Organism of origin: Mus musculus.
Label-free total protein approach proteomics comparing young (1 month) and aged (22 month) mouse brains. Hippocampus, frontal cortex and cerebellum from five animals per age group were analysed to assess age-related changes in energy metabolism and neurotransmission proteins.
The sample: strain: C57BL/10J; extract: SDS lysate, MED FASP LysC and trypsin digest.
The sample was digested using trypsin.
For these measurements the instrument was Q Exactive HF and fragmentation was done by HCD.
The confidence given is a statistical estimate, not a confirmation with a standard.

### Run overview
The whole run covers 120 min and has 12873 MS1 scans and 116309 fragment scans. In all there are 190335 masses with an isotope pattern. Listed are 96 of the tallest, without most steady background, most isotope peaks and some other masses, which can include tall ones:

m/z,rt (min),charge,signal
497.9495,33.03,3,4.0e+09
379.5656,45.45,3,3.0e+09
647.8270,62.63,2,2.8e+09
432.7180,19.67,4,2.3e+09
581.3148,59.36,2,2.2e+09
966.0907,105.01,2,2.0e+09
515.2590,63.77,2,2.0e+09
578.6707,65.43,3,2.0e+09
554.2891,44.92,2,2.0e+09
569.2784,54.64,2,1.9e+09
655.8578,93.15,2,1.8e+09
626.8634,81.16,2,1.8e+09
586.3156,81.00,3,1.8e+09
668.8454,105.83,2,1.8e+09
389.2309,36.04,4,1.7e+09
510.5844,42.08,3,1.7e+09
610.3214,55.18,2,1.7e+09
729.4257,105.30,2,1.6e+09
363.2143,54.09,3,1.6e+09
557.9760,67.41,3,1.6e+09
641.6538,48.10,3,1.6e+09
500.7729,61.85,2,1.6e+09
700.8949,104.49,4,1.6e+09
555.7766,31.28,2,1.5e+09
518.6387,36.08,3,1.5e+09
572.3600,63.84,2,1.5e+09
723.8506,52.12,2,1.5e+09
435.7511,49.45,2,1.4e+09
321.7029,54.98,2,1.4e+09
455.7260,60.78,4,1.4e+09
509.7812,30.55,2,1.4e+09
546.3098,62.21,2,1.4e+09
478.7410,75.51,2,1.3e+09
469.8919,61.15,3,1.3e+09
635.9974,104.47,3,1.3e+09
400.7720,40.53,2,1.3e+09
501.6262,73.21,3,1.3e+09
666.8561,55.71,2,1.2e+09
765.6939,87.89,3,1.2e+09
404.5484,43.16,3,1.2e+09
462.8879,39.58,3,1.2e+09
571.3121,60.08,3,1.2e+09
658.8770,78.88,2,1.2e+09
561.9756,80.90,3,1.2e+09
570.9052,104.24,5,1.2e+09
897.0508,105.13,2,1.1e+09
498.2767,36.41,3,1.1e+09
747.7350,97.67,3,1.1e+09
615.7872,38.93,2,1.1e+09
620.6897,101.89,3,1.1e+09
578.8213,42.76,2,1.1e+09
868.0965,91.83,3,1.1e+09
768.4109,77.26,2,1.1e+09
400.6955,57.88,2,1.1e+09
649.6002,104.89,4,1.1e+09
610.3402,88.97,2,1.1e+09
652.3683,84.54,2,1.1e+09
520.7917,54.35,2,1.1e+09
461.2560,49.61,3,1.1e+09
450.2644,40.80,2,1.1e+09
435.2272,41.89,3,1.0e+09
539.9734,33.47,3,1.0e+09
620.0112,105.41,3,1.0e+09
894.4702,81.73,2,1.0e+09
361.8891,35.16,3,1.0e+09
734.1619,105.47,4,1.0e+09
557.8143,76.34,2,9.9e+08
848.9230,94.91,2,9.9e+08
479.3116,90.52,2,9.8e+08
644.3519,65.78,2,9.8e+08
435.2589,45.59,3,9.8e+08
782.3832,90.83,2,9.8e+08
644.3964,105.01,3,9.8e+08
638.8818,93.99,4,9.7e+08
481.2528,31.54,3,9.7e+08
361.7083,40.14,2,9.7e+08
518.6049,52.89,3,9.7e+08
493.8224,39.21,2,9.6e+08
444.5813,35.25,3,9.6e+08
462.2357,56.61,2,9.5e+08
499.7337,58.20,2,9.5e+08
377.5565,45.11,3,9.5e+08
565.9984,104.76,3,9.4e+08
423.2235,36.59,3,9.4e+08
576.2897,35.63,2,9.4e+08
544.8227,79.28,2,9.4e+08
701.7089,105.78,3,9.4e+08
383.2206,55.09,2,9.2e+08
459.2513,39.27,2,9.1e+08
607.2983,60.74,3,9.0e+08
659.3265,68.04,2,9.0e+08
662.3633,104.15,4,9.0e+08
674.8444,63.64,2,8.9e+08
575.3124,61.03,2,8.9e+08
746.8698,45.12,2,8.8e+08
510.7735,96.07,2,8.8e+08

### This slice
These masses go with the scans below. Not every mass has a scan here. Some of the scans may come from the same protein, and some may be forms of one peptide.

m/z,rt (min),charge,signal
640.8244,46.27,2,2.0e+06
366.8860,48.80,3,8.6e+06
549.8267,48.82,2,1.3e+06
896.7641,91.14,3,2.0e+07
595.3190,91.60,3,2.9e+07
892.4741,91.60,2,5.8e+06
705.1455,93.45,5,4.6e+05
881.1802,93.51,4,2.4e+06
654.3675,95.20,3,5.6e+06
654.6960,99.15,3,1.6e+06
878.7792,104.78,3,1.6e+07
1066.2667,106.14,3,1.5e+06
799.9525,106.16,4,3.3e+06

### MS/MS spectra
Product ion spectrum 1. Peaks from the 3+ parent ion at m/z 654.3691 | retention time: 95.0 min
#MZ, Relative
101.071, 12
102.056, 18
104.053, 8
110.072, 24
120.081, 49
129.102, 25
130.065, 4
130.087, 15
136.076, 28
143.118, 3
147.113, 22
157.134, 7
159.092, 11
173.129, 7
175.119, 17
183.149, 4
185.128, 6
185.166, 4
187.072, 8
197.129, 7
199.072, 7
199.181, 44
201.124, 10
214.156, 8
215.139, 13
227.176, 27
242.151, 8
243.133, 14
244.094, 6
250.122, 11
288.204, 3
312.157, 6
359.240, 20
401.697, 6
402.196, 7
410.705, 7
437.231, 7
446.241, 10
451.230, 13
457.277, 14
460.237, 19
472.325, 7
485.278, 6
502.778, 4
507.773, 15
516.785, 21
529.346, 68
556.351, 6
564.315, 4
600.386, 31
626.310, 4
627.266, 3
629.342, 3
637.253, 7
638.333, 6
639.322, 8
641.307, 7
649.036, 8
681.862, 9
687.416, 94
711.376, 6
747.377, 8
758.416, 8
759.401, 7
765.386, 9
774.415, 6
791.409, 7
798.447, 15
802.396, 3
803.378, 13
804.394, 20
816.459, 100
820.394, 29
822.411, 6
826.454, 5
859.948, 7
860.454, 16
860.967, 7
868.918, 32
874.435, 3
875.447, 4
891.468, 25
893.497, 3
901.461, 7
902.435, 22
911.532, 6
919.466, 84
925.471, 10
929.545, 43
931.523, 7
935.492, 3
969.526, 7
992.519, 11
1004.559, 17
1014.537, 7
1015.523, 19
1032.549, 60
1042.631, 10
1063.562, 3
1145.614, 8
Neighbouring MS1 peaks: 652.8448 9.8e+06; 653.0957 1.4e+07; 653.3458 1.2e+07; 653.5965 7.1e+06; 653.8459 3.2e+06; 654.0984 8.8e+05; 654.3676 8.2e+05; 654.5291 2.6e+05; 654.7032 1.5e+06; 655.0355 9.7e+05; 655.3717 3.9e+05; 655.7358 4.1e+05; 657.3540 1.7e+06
ID: QISRDYGVLLESAGIALR
Probability: 99%
From: Thioredoxin-dependent peroxide reductase, mitochondrial (Prdx3, P20108)
Fragment ions: {"y_1": 175.119, "y_2": 288.204, "y_3": 359.240, "y_4": 472.325, "y_5": 529.346, "y_6": 600.386, "y_7": 687.416, "y_8": 816.459, "y_9": 929.545, "y_10": 1042.631, "b_2": 242.151, "b_4": 485.278, "b_7": 820.394, "b_7^2": 410.705, "b_8": 919.466, "b_8^2": 460.237, "b_9": 1032.549, "b_9^2": 516.785, "y_8-H2O": 798.447, "y_9-H2O": 911.532, "b_3-NH3": 312.157, "b_7-H2O": 802.396, "b_7-NH3": 803.378, "b_7-H2O^2": 401.697, "b_8-H2O": 901.461, "b_8-NH3": 902.435, "b_8-H2O^2": 451.230, "b_9-H2O": 1014.537, "b_9-NH3": 1015.523, "b_9-H2O^2": 507.773, "b_10-H2O^2": 564.315, "a_1": 101.071, "a_2": 214.156, "a_8": 891.468, "a_9": 1004.559, "IA-CO internal": 157.134, "IS-CO internal": 173.129, "IA internal": 185.128, "LL-CO internal": 199.181, "IS internal": 201.124, "LE-CO internal": 215.139, "LL internal": 227.176, "LE internal": 243.133, "imm(E)": 102.056, "imm(Y)": 136.076}

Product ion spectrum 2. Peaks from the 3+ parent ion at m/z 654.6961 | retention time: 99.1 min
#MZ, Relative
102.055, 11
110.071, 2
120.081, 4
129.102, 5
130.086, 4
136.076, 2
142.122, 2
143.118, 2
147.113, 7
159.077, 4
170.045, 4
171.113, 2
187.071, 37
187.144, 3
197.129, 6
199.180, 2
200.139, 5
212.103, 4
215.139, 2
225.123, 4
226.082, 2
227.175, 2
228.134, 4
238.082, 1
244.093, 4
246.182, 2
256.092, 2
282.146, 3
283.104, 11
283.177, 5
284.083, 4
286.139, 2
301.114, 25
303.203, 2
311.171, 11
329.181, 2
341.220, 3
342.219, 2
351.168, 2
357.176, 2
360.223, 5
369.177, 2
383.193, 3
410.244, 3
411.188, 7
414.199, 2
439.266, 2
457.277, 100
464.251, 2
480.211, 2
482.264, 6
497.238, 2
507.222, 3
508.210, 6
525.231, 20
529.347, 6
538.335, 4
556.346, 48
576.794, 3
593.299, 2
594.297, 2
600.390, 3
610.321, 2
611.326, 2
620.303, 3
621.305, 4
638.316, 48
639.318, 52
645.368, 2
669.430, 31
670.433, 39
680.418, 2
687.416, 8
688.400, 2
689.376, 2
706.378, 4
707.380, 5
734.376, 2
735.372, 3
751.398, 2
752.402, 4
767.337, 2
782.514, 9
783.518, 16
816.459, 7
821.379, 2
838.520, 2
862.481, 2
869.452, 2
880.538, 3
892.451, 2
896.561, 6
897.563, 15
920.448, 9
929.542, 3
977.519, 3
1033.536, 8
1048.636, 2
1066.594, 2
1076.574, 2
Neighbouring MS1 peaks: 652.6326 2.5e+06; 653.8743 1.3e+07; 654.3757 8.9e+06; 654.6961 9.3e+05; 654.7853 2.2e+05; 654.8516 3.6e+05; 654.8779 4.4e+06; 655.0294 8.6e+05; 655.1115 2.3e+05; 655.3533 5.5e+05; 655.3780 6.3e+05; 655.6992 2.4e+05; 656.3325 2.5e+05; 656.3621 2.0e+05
ID: Q(deam)ISRDYGVLLESAGIALR
Probability: 30%
Could also be: QISR(cit)DYGVLLESAGIALR 20%
The peaks do not settle the modification site.
From: Thioredoxin-dependent peroxide reductase, mitochondrial (Prdx3, P20108), if the peptide is right
Fragment ions, taking the likeliest candidate: {"y_5": 529.347, "y_7": 687.416, "y_8": 816.459, "y_9": 929.542, "b_7": 821.379, "b_8": 920.448, "b_9": 1033.536, "b_2-H2O": 225.123, "a_1": 102.055, "a_2": 215.139, "a_8": 892.451, "imm(Y)": 136.076}

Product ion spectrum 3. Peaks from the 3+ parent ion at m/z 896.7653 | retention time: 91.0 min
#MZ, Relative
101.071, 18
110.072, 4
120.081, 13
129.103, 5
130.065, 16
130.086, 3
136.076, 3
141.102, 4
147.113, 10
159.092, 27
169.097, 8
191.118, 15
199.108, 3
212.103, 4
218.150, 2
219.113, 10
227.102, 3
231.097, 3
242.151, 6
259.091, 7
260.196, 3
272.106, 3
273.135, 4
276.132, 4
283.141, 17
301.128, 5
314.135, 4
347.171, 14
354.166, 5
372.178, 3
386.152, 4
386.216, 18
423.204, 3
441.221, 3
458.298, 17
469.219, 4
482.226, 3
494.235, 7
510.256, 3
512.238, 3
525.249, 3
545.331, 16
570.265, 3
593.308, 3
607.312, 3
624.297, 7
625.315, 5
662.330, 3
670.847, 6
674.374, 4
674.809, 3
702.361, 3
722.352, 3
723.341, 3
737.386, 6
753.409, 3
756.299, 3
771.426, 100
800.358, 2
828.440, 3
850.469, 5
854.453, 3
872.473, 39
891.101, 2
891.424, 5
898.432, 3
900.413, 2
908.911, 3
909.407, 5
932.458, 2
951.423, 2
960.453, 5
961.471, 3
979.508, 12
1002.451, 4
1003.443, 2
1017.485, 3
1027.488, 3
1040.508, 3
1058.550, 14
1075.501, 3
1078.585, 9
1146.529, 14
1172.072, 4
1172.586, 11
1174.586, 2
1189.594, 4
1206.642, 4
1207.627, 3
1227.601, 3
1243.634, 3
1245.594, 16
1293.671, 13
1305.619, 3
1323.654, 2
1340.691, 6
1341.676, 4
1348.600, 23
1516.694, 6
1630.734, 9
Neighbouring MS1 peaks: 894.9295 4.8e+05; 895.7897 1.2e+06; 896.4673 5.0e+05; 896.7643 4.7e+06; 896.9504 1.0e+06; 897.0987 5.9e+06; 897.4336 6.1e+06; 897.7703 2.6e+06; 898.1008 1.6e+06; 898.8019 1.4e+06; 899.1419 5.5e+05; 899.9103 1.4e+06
ID: AFQFVETHGEVCPANWTPESPTIK
Probability: 99%
From: Thioredoxin-dependent peroxide reductase, mitochondrial (Prdx3, P20108)
Fragment ions: {"y_1": 147.113, "y_2": 260.196, "y_4": 458.298, "y_5": 545.331, "y_6": 674.374, "y_7": 771.426, "y_7^2": 386.216, "y_8": 872.473, "y_9": 1058.550, "y_10": 1172.586, "y_11": 1243.634, "y_12": 1340.691, "y_12^2": 670.847, "b_2": 219.113, "b_3": 347.171, "b_5": 593.308, "b_6": 722.352, "b_8": 960.453, "b_9": 1017.485, "b_10": 1146.529, "b_11": 1245.594, "b_12": 1348.600, "b_12^2": 674.809, "b_14": 1516.694, "b_15": 1630.734, "b_16^2": 908.911, "y_1-H2O": 129.103, "y_1-NH3": 130.086, "y_7-H2O": 753.409, "y_12-NH3": 1323.654, "y_12-NH3^2": 662.330, "a_2": 191.118, "a_8": 932.458, "PA-CO internal": 141.102, "PA internal": 169.097, "TP internal": 199.108, "PE internal": 227.102, "ET internal": 231.097, "CPA internal": 272.106, "NW-CO internal": 273.135, "FQ internal": 276.132, "PAN internal": 283.141, "NW internal": 301.128, "PES internal": 314.135, "CPAN internal": 386.152, "FQF internal": 423.204, "PANW internal": 469.219, "PESPT internal": 512.238, "PANWT internal": 570.265, "imm(Q)": 101.071, "imm(H)": 110.072, "imm(F)": 120.081, "imm(W)": 159.092, "b_16^2 isotope": 909.407}

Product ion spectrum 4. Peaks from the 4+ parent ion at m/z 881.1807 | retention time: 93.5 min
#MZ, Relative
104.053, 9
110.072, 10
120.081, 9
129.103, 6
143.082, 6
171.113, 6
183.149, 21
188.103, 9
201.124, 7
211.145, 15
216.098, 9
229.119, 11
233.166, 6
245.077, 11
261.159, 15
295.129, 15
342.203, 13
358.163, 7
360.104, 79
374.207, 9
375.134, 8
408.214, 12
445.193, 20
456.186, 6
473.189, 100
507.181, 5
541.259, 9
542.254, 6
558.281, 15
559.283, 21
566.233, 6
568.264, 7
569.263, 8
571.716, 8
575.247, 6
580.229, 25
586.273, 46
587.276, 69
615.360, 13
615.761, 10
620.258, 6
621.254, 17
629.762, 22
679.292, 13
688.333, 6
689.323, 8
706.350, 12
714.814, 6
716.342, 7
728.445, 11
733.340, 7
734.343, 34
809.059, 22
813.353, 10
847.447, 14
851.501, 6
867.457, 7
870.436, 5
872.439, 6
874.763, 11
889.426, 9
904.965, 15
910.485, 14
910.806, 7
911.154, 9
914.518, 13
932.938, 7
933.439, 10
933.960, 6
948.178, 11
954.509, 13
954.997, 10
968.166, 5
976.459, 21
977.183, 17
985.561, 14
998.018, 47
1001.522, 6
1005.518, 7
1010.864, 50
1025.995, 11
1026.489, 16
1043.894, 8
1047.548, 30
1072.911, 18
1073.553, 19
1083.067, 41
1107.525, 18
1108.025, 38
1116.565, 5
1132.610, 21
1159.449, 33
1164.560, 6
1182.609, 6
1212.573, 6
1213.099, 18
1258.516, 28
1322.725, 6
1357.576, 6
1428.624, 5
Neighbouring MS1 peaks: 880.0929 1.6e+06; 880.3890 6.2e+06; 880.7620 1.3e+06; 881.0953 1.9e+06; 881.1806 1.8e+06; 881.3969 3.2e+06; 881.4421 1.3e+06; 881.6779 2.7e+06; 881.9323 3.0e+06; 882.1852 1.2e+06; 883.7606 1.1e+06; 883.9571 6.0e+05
ID: ANEFHDVNCEVVAVSVDSHFSHLAWINTPRK
Probability: 90%
From: Thioredoxin-dependent peroxide reductase, mitochondrial (Prdx3, P20108)
Fragment ions: {"y_5": 615.360, "y_6": 728.445, "y_7": 914.518, "y_8": 985.561, "y_11": 1322.725, "y_14^2": 847.447, "y_15^2": 904.965, "y_16^2": 954.509, "y_17^2": 998.018, "y_18^2": 1047.548, "y_19^2": 1083.067, "y_20^2": 1132.610, "b_7": 813.353, "b_10": 1159.449, "b_10^2": 580.229, "b_11": 1258.516, "b_11^2": 629.762, "b_12": 1357.576, "b_12^2": 679.292, "b_13": 1428.624, "b_13^2": 714.814, "y_1-H2O": 129.103, "b_10-NH3^2": 571.716, "b_11-NH3^2": 621.254, "imm(H)": 110.072, "imm(F)": 120.081}

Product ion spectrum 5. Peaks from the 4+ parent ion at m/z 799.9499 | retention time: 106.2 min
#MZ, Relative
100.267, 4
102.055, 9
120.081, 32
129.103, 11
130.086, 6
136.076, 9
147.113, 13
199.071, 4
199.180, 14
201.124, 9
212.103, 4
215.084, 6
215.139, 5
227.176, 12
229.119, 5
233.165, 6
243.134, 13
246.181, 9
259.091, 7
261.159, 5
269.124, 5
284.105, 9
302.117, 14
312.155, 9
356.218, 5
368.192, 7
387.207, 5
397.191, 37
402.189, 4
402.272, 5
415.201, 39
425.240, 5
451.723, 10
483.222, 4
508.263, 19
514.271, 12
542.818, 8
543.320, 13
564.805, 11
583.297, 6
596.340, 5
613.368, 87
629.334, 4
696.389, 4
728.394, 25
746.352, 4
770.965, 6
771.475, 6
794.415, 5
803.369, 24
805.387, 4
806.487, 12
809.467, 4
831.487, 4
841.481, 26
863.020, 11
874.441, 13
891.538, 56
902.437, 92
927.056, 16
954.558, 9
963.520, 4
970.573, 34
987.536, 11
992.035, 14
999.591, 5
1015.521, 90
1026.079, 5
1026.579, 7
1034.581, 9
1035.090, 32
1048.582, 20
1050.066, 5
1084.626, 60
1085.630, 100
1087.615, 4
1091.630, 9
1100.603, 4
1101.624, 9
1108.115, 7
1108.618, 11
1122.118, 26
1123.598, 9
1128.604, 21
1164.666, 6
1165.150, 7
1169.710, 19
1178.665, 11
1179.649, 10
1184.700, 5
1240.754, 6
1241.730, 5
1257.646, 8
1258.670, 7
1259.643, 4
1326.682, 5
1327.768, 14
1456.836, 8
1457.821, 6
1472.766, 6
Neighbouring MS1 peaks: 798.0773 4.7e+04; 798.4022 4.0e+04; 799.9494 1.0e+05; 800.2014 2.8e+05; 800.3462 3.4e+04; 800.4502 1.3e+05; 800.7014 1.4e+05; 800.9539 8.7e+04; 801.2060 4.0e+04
ID: (pyro)-QISRDYGVLLESAGIALRGLFIIDPNGVVK
Probability: 99%
From: Thioredoxin-dependent peroxide reductase, mitochondrial (Prdx3, P20108)
Fragment ions: {"y_1": 147.113, "y_2": 246.181, "y_4": 402.272, "y_6": 613.368, "y_7": 728.394, "y_8": 841.481, "y_9": 954.558, "y_10": 1101.624, "y_14^2": 770.965, "y_15^2": 806.487, "y_16^2": 863.020, "y_17^2": 891.538, "y_18^2": 927.056, "y_19^2": 970.573, "y_20^2": 1035.090, "y_21^2": 1091.630, "b_3": 312.155, "b_6": 746.352, "b_7": 803.369, "b_7^2": 402.189, "b_8": 902.437, "b_8^2": 451.723, "b_9": 1015.521, "b_9^2": 508.263, "b_10": 1128.604, "b_10^2": 564.805, "b_11": 1257.646, "b_11^2": 629.334, "b_18^2": 963.520, "b_19^2": 992.035, "b_20^2": 1048.582, "b_21^2": 1122.118, "b_22^2": 1178.665, "y_1-H2O": 129.103, "y_1-NH3": 130.086, "y_6-NH3": 596.340, "y_20-H2O^2": 1026.079, "y_20-NH3^2": 1026.579, "b_12-H2O": 1326.682, "a_8": 874.441, "LL-CO internal": 199.180, "IS internal": 201.124, "PN internal": 212.103, "LE-CO internal": 215.139, "LL internal": 227.176, "ID internal": 229.119, "LF-CO internal": 233.165, "LE internal": 243.134, "LF internal": 261.159, "PNG internal": 269.124, "LLE internal": 356.218, "PNGV internal": 368.192, "imm(E)": 102.055, "imm(F)": 120.081, "imm(Y)": 136.076}

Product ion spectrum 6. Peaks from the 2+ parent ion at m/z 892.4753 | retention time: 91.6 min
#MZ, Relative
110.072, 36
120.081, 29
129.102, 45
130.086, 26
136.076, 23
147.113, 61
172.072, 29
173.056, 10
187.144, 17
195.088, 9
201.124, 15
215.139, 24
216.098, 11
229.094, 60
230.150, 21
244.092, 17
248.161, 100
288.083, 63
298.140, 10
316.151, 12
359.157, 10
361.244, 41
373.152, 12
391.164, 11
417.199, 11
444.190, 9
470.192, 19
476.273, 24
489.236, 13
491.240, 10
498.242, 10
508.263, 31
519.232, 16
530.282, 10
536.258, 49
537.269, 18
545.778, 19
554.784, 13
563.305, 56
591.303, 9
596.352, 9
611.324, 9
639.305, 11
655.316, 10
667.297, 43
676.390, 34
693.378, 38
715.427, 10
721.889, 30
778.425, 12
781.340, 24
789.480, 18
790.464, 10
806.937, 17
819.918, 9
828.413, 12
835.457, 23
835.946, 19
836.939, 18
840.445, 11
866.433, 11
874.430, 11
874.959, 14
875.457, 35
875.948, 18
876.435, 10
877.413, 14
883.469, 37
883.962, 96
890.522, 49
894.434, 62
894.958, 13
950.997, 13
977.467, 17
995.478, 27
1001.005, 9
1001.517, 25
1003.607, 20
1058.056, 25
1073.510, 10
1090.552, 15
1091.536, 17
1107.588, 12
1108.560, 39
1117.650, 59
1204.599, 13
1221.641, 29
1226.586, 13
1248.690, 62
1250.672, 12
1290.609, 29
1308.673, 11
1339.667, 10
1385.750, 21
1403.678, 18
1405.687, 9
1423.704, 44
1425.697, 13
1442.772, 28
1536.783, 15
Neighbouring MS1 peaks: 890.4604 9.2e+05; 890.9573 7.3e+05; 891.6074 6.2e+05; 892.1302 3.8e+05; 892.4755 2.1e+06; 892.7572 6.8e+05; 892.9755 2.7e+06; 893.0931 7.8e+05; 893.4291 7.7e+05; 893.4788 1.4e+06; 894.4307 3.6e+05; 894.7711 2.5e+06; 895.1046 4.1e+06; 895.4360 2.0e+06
ID: NGGLGHMNITLLSDITK
Probability: 99%
From: Thioredoxin-dependent peroxide reductase, mitochondrial (Prdx3, P20108)
Fragment ions: {"y_1": 147.113, "y_2": 248.161, "y_3": 361.244, "y_4": 476.273, "y_5": 563.305, "y_6": 676.390, "y_7": 789.480, "y_8": 890.522, "y_9": 1003.607, "y_10": 1117.650, "y_11": 1248.690, "y_12": 1385.750, "y_12^2": 693.378, "y_13": 1442.772, "y_13^2": 721.889, "y_14^2": 778.425, "y_15^2": 806.937, "y_16^2": 835.457, "b_2": 172.072, "b_3": 229.094, "b_6": 536.258, "b_7": 667.297, "b_8": 781.340, "b_9": 894.434, "b_10": 995.478, "b_10^2": 498.242, "b_11": 1108.560, "b_11^2": 554.784, "b_12": 1221.641, "b_12^2": 611.324, "b_13": 1308.673, "b_14": 1423.704, "b_15": 1536.783, "y_1-H2O": 129.102, "y_1-NH3": 130.086, "y_2-H2O": 230.150, "b_6-NH3": 519.232, "b_10-H2O": 977.467, "b_10-H2O^2": 489.236, "b_11-H2O": 1090.552, "b_11-NH3": 1091.536, "b_11-H2O^2": 545.778, "b_14-H2O": 1405.687, "a_6": 508.263, "a_7": 639.305, "a_9": 866.433, "parent-H2O^2": 883.469, "parent-NH3^2": 883.962, "IT-CO internal": 187.144, "GH internal": 195.088, "LS internal": 201.124, "IT internal": 215.139, "LSD-H2O internal": 298.140, "LSD internal": 316.151, "SDIT internal": 417.199, "imm(H)": 110.072}

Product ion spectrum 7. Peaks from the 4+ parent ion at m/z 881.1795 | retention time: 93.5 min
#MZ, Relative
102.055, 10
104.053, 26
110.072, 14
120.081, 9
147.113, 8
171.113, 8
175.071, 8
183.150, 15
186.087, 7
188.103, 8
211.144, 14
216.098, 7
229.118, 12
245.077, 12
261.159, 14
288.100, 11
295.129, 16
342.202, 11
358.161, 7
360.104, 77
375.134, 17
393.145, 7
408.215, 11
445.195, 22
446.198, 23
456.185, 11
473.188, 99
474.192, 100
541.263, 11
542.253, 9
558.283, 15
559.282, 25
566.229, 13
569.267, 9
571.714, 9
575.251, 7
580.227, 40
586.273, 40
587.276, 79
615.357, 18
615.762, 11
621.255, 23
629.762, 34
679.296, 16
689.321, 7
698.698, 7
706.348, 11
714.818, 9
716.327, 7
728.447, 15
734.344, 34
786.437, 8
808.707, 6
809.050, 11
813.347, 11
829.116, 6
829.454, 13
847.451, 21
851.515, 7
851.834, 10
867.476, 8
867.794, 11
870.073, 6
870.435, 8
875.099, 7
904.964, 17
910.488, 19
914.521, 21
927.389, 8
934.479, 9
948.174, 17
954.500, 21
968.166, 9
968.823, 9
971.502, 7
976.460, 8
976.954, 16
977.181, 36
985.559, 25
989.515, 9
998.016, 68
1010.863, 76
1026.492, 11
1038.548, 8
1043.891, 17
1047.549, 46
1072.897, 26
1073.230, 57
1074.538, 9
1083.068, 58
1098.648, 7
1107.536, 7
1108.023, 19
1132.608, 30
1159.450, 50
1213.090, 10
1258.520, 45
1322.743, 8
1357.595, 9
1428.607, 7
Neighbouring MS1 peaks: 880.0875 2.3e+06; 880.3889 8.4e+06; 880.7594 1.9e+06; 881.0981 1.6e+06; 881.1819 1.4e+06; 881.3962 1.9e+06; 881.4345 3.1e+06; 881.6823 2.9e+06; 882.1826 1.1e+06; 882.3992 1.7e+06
Same precursor as scan 4 and at about the same time. Recurring here: that scan's y_11, y_14^2, y_15^2, y_16^2, y_17^2, y_18^2, y_19^2 and y_20^2.
ID: ANEFHDVNCEVVAVSVDSHFSHLAWINTPRK
Probability: 99%
From: Thioredoxin-dependent peroxide reductase, mitochondrial (Prdx3, P20108)
Fragment ions: {"y_1": 147.113, "y_5": 615.357, "y_6": 728.447, "y_7": 914.521, "y_8": 985.559, "y_9": 1098.648, "y_11": 1322.743, "y_14^2": 847.451, "y_15^2": 904.964, "y_16^2": 954.500, "y_17^2": 998.016, "y_18^2": 1047.549, "y_18^3": 698.698, "y_19^2": 1083.068, "y_20^2": 1132.608, "b_2": 186.087, "b_7": 813.347, "b_8": 927.389, "b_10": 1159.450, "b_10^2": 580.227, "b_11": 1258.520, "b_11^2": 629.762, "b_12": 1357.595, "b_12^2": 679.296, "b_13": 1428.607, "b_13^2": 714.818, "b_24^3": 870.073, "y_18-H2O^2": 1038.548, "b_10-NH3^2": 571.714, "b_11-NH3^2": 621.255, "imm(E)": 102.055, "imm(H)": 110.072, "imm(F)": 120.081}

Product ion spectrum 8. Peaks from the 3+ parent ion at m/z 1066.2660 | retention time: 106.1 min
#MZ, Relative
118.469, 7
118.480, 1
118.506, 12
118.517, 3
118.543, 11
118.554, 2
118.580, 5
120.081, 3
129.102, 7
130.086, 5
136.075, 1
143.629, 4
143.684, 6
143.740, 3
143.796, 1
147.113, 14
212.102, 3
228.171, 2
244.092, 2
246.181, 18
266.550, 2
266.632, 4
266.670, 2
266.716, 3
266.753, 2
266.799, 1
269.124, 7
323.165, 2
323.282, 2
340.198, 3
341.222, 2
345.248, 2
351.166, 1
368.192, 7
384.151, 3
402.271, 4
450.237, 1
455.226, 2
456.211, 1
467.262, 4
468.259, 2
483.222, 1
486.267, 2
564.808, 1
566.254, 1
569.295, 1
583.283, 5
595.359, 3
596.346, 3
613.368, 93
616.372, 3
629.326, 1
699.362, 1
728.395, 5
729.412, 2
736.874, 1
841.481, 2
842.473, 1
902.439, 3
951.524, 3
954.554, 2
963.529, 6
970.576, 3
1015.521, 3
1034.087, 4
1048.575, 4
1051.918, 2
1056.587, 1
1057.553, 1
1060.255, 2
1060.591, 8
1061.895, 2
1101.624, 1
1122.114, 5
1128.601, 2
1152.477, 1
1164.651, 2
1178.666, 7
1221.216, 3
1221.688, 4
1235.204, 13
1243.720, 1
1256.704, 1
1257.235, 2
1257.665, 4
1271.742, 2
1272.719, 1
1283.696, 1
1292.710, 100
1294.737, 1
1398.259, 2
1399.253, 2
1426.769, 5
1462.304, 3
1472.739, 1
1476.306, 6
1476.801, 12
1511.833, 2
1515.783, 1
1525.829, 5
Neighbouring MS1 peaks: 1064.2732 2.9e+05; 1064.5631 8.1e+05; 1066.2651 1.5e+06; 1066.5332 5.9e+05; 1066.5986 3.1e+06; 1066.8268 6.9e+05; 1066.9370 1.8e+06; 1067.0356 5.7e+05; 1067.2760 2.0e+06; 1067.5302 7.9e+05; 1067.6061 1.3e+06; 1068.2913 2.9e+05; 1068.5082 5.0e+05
The same neutral mass as scan 5, in a different charge state and at about the same time. The peaks in common include scan 5's y_2, y_4, y_6, y_7, y_8, y_9, y_10 and y_19^2.
ID: (pyro)-QISRDYGVLLESAGIALRGLFIIDPNGVVK
Probability: 99%
From: Thioredoxin-dependent peroxide reductase, mitochondrial (Prdx3, P20108)
Fragment ions: {"y_1": 147.113, "y_2": 246.181, "y_3": 345.248, "y_4": 402.271, "y_6": 613.368, "y_7": 728.395, "y_8": 841.481, "y_9": 954.554, "y_10": 1101.624, "y_12": 1271.742, "y_19^2": 970.576, "b_4": 468.259, "b_5": 583.283, "b_8": 902.439, "b_9": 1015.521, "b_10": 1128.601, "b_10^2": 564.808, "b_11": 1257.665, "b_11^2": 629.326, "b_14": 1472.739, "b_14^2": 736.874, "b_18^2": 963.529, "b_20^2": 1048.575, "b_21^2": 1122.114, "b_22^2": 1178.666, "b_23^2": 1235.204, "b_24^2": 1292.710, "b_26^2": 1398.259, "b_27^2": 1426.769, "b_28^2": 1476.306, "b_29^2": 1525.829, "y_1-H2O": 129.102, "y_1-NH3": 130.086, "y_2-H2O": 228.171, "y_6-NH3": 596.346, "b_5-NH3": 566.254, "b_13-H2O^2": 699.362, "b_24-H2O^2": 1283.696, "parent-H2O^3": 1060.255, "parent-NH3^3": 1060.591, "PN internal": 212.102, "PNG internal": 269.124, "PNGV internal": 368.192, "DPNG internal": 384.151, "PNGVV internal": 467.262, "imm(F)": 120.081, "imm(Y)": 136.075, "b_28^2 isotope": 1476.801}

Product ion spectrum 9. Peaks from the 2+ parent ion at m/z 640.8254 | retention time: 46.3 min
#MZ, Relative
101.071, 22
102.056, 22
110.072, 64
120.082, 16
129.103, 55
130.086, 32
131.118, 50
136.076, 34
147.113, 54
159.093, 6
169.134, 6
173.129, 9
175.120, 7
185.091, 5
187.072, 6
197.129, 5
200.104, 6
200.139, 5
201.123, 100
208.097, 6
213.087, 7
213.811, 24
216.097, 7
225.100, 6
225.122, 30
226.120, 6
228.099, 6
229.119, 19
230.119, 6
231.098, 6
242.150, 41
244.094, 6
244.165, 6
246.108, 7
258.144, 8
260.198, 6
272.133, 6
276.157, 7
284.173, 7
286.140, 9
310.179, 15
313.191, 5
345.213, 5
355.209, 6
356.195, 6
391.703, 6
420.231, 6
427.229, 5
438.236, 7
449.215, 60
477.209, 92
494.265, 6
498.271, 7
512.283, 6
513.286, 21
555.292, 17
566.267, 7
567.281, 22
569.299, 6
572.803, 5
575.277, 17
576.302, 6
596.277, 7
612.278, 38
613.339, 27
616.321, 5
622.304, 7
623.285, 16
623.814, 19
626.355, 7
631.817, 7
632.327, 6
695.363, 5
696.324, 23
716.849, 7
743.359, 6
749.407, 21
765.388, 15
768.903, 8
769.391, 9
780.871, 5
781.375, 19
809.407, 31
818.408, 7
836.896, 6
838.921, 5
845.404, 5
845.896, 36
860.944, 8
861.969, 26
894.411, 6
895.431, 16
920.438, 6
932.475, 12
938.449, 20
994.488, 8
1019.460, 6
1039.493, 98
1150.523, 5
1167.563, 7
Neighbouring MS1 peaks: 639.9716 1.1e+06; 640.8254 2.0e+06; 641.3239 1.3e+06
ID: LQTELEEQYK
Probability: 99%
From: Family with sequence similarity 184, member A (Fam184a, E9PW83)
Fragment ions: {"y_1": 147.113, "y_2": 310.179, "y_3": 438.236, "y_4": 567.281, "y_5": 696.324, "y_6": 809.407, "y_7": 938.449, "y_8": 1039.493, "y_9": 1167.563, "b_2": 242.150, "y_1-H2O": 129.103, "y_1-NH3": 130.086, "y_7-H2O": 920.438, "y_9-NH3": 1150.523, "y_9-H2O^2": 575.277, "b_2-NH3": 225.122, "parent-H2O^2": 631.817, "imm(Q)": 101.071, "imm(E)": 102.056, "imm(Y)": 136.076}

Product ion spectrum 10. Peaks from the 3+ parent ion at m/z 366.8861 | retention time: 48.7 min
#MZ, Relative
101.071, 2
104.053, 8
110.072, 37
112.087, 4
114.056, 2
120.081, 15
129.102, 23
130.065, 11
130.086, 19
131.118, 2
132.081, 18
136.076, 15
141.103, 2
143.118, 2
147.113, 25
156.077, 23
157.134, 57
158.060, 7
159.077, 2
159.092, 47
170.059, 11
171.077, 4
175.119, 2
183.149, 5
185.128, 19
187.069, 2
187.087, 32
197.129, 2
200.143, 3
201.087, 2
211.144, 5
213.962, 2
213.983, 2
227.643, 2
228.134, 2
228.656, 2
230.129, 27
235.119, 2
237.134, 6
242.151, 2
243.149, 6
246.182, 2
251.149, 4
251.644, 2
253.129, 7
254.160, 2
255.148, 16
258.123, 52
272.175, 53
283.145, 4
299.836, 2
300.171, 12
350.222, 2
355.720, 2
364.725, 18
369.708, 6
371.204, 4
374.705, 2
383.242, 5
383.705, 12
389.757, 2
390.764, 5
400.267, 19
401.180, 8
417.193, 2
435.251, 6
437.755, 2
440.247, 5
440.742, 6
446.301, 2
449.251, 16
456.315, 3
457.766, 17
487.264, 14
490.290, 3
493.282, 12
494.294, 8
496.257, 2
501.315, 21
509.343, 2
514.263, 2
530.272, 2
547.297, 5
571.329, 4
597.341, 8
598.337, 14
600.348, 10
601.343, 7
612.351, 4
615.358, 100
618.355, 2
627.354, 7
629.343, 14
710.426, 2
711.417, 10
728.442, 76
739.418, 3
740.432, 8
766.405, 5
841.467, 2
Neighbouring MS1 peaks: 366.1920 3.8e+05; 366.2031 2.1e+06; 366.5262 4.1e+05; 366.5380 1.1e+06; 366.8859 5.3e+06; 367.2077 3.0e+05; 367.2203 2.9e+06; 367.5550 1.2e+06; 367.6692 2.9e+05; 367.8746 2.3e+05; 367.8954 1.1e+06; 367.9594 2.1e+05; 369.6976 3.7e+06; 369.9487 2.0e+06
Against scan 7, the neutral mass is about 2423.05 Da lighter. Shared peaks include scan 7's y_1, y_5 and y_6.
ID: LAWINTPRK
Probability: 99%
From: Thioredoxin-dependent peroxide reductase, mitochondrial (Prdx3, P20108) (or a close relative)
Fragment ions: {"y_1": 147.113, "y_3": 400.267, "y_4": 501.315, "y_5": 615.358, "y_6": 728.442, "y_6^2": 364.725, "y_7^2": 457.766, "y_8^2": 493.282, "b_2": 185.128, "b_5": 598.337, "y_1-H2O": 129.102, "y_1-NH3": 130.086, "y_3-NH3": 383.242, "y_6-H2O": 710.426, "y_6-NH3": 711.417, "y_6-H2O^2": 355.720, "y_7-NH3^2": 449.251, "a_2": 157.134, "IN internal": 228.134, "AW-CO internal": 230.129, "PR internal": 254.160, "AW internal": 258.123, "WI-CO internal": 272.175, "WI internal": 300.171, "imm(R-NH3)": 112.087, "imm(W)": 159.092}

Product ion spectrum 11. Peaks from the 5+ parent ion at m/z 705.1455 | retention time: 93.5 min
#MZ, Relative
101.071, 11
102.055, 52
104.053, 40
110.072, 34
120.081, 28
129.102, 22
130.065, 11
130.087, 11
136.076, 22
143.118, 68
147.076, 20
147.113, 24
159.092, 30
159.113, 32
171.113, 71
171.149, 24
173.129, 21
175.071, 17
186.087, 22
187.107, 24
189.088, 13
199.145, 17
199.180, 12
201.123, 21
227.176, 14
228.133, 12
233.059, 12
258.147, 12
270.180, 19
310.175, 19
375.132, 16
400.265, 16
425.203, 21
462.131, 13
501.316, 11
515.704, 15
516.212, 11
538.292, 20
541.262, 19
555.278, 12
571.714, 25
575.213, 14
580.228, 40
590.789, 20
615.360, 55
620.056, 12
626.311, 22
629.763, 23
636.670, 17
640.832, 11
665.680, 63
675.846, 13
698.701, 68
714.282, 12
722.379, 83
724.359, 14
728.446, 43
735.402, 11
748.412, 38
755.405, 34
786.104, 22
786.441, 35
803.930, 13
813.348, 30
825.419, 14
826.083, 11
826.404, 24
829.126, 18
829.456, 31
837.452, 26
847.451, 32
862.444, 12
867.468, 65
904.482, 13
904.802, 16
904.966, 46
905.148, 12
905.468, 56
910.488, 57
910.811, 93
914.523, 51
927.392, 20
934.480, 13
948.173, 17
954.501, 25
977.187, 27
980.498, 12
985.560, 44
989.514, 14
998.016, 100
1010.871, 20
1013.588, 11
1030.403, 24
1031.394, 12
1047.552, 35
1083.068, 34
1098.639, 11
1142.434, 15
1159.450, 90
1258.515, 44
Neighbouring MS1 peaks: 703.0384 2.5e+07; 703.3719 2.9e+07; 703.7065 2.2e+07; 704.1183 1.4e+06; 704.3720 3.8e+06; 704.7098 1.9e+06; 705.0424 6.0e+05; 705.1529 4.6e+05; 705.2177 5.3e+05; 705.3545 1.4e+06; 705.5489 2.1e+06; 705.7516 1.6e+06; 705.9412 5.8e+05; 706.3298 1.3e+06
Same neutral mass as scan 7, in a different charge state and at about the same time. The peaks in common include scan 7's y_9, y_14^2, y_15^2, y_16^2, y_17^2, y_18^2, y_18^3 and y_19^2.
ID: ANEFHDVNCEVVAVSVDSHFSHLAWINTPRK
Probability: 99%
From: Thioredoxin-dependent peroxide reductase, mitochondrial (Prdx3, P20108)
Fragment ions: {"y_1": 147.113, "y_3": 400.265, "y_4": 501.316, "y_5": 615.360, "y_6": 728.446, "y_7": 914.523, "y_8": 985.560, "y_9": 1098.639, "y_12^2": 735.402, "y_13^2": 803.930, "y_14^2": 847.451, "y_15^2": 904.966, "y_16^2": 954.501, "y_16^3": 636.670, "y_17^2": 998.016, "y_17^3": 665.680, "y_18^2": 1047.552, "y_18^3": 698.701, "y_19^2": 1083.068, "y_19^3": 722.379, "y_20^3": 755.405, "b_2": 186.087, "b_6": 714.282, "b_7": 813.348, "b_8": 927.392, "b_9": 1030.403, "b_9^2": 515.704, "b_10": 1159.450, "b_10^2": 580.228, "b_11": 1258.515, "b_11^2": 629.763, "y_1-H2O": 129.102, "y_1-NH3": 130.087, "y_17-NH3^2": 989.514, "b_10-NH3": 1142.434, "b_10-NH3^2": 571.714, "VA-CO internal": 143.118, "VS-CO internal": 159.113, "VA internal": 171.113, "VV-CO internal": 171.149, "VS internal": 187.107, "VV internal": 199.145, "IN internal": 228.133, "CE internal": 233.059, "AVS internal": 258.147, "VVA internal": 270.180, "imm(E)": 102.055, "imm(H)": 110.072, "imm(F)": 120.081, "imm(W)": 159.092, "y_15^2 isotope": 905.468}

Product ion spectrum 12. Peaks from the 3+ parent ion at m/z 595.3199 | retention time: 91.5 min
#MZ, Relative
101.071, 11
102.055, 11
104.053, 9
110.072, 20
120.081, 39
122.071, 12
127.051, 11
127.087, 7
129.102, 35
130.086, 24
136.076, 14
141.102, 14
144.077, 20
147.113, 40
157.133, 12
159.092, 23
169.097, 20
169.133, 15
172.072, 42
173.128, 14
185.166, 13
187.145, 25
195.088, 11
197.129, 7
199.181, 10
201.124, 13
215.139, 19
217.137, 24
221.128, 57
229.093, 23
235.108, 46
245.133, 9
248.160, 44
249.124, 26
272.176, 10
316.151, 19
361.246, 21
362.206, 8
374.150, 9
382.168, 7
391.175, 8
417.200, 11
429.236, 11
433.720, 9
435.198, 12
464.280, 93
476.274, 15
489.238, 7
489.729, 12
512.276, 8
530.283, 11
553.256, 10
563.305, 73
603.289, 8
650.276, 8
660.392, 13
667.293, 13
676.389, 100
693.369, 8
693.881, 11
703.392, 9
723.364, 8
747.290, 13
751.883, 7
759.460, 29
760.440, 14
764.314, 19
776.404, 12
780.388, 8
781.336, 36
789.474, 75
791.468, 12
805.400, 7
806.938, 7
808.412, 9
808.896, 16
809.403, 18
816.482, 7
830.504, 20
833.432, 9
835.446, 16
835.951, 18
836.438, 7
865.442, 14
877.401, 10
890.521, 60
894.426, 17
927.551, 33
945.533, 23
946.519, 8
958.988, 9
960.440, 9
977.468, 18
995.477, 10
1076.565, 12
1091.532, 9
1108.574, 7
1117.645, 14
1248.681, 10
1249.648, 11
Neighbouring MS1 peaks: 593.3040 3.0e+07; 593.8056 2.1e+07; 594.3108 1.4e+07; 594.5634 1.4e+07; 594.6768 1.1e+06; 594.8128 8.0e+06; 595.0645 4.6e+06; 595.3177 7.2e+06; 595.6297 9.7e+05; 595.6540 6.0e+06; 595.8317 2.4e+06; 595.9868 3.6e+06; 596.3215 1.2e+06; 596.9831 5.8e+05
Same neutral mass as scan 6, at another charge and at about the same time. The peaks in common include scan 6's y_6, y_7, y_8, y_10, y_11, y_12^2, y_15^2 and y_16^2.
ID: NGGLGHMNITLLSDITK
Probability: 99%
From: Thioredoxin-dependent peroxide reductase, mitochondrial (Prdx3, P20108)
Fragment ions: {"y_1": 147.113, "y_2": 248.160, "y_3": 361.246, "y_4": 476.274, "y_5": 563.305, "y_6": 676.389, "y_7": 789.474, "y_8": 890.521, "y_10": 1117.645, "y_11": 1248.681, "y_12^2": 693.369, "y_15^2": 806.938, "y_16^2": 835.446, "b_2": 172.072, "b_3": 229.093, "b_7": 667.293, "b_8": 781.336, "b_8^2": 391.175, "b_9": 894.426, "b_10": 995.477, "y_1-H2O": 129.102, "y_1-NH3": 130.086, "b_5-NH3": 382.168, "b_7-NH3": 650.276, "b_8-NH3": 764.314, "b_9-NH3": 877.401, "b_10-H2O": 977.468, "b_10-H2O^2": 489.238, "b_10-NH3^2": 489.729, "b_11-NH3": 1091.532, "a_2": 144.077, "LS-CO internal": 173.128, "IT-CO internal": 187.145, "GH internal": 195.088, "IT-H2O internal": 197.129, "LS internal": 201.124, "IT internal": 215.139, "LSD internal": 316.151, "SDIT internal": 417.200, "LLSD internal": 429.236, "imm(M)": 104.053, "imm(H)": 110.072, "y_16^2 isotope": 835.951}

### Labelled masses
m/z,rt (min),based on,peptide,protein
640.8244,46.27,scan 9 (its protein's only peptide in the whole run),LQTELEEQYK,Fam184a (rests on one peptide)
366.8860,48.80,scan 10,LAWINTPRK,Prdx3 (or a close relative)
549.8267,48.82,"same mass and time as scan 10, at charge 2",LAWINTPRK,Prdx3 (or a close relative)
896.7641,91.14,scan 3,AFQFVETHGEVCPANWTPESPTIK,Prdx3
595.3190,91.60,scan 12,NGGLGHMNITLLSDITK,Prdx3
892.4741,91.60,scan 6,NGGLGHMNITLLSDITK,Prdx3
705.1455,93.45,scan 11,ANEFHDVNCEVVAVSVDSHFSHLAWINTPRK,Prdx3
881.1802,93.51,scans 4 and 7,ANEFHDVNCEVVAVSVDSHFSHLAWINTPRK,Prdx3
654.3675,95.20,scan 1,QISRDYGVLLESAGIALR,Prdx3
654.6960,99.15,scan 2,Q(deam)ISRDYGVLLESAGIALR (only a guess),"Prdx3, if the peptide is right"
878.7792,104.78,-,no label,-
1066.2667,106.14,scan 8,(pyro)-QISRDYGVLLESAGIALRGLFIIDPNGVVK,Prdx3
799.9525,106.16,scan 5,(pyro)-QISRDYGVLLESAGIALRGLFIIDPNGVVK,Prdx3

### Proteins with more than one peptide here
- Scans 1, 3, 4, 5, 6, 7, 8, 10, 11 and 12: 6 peptides of Thioredoxin-dependent peroxide reductase, mitochondrial (Prdx3, P20108). These scans cover residues 120-197 and 219-242 of its 257 residues. 1 of the peptides could also come from a close relative. Scan 2 may belong here too.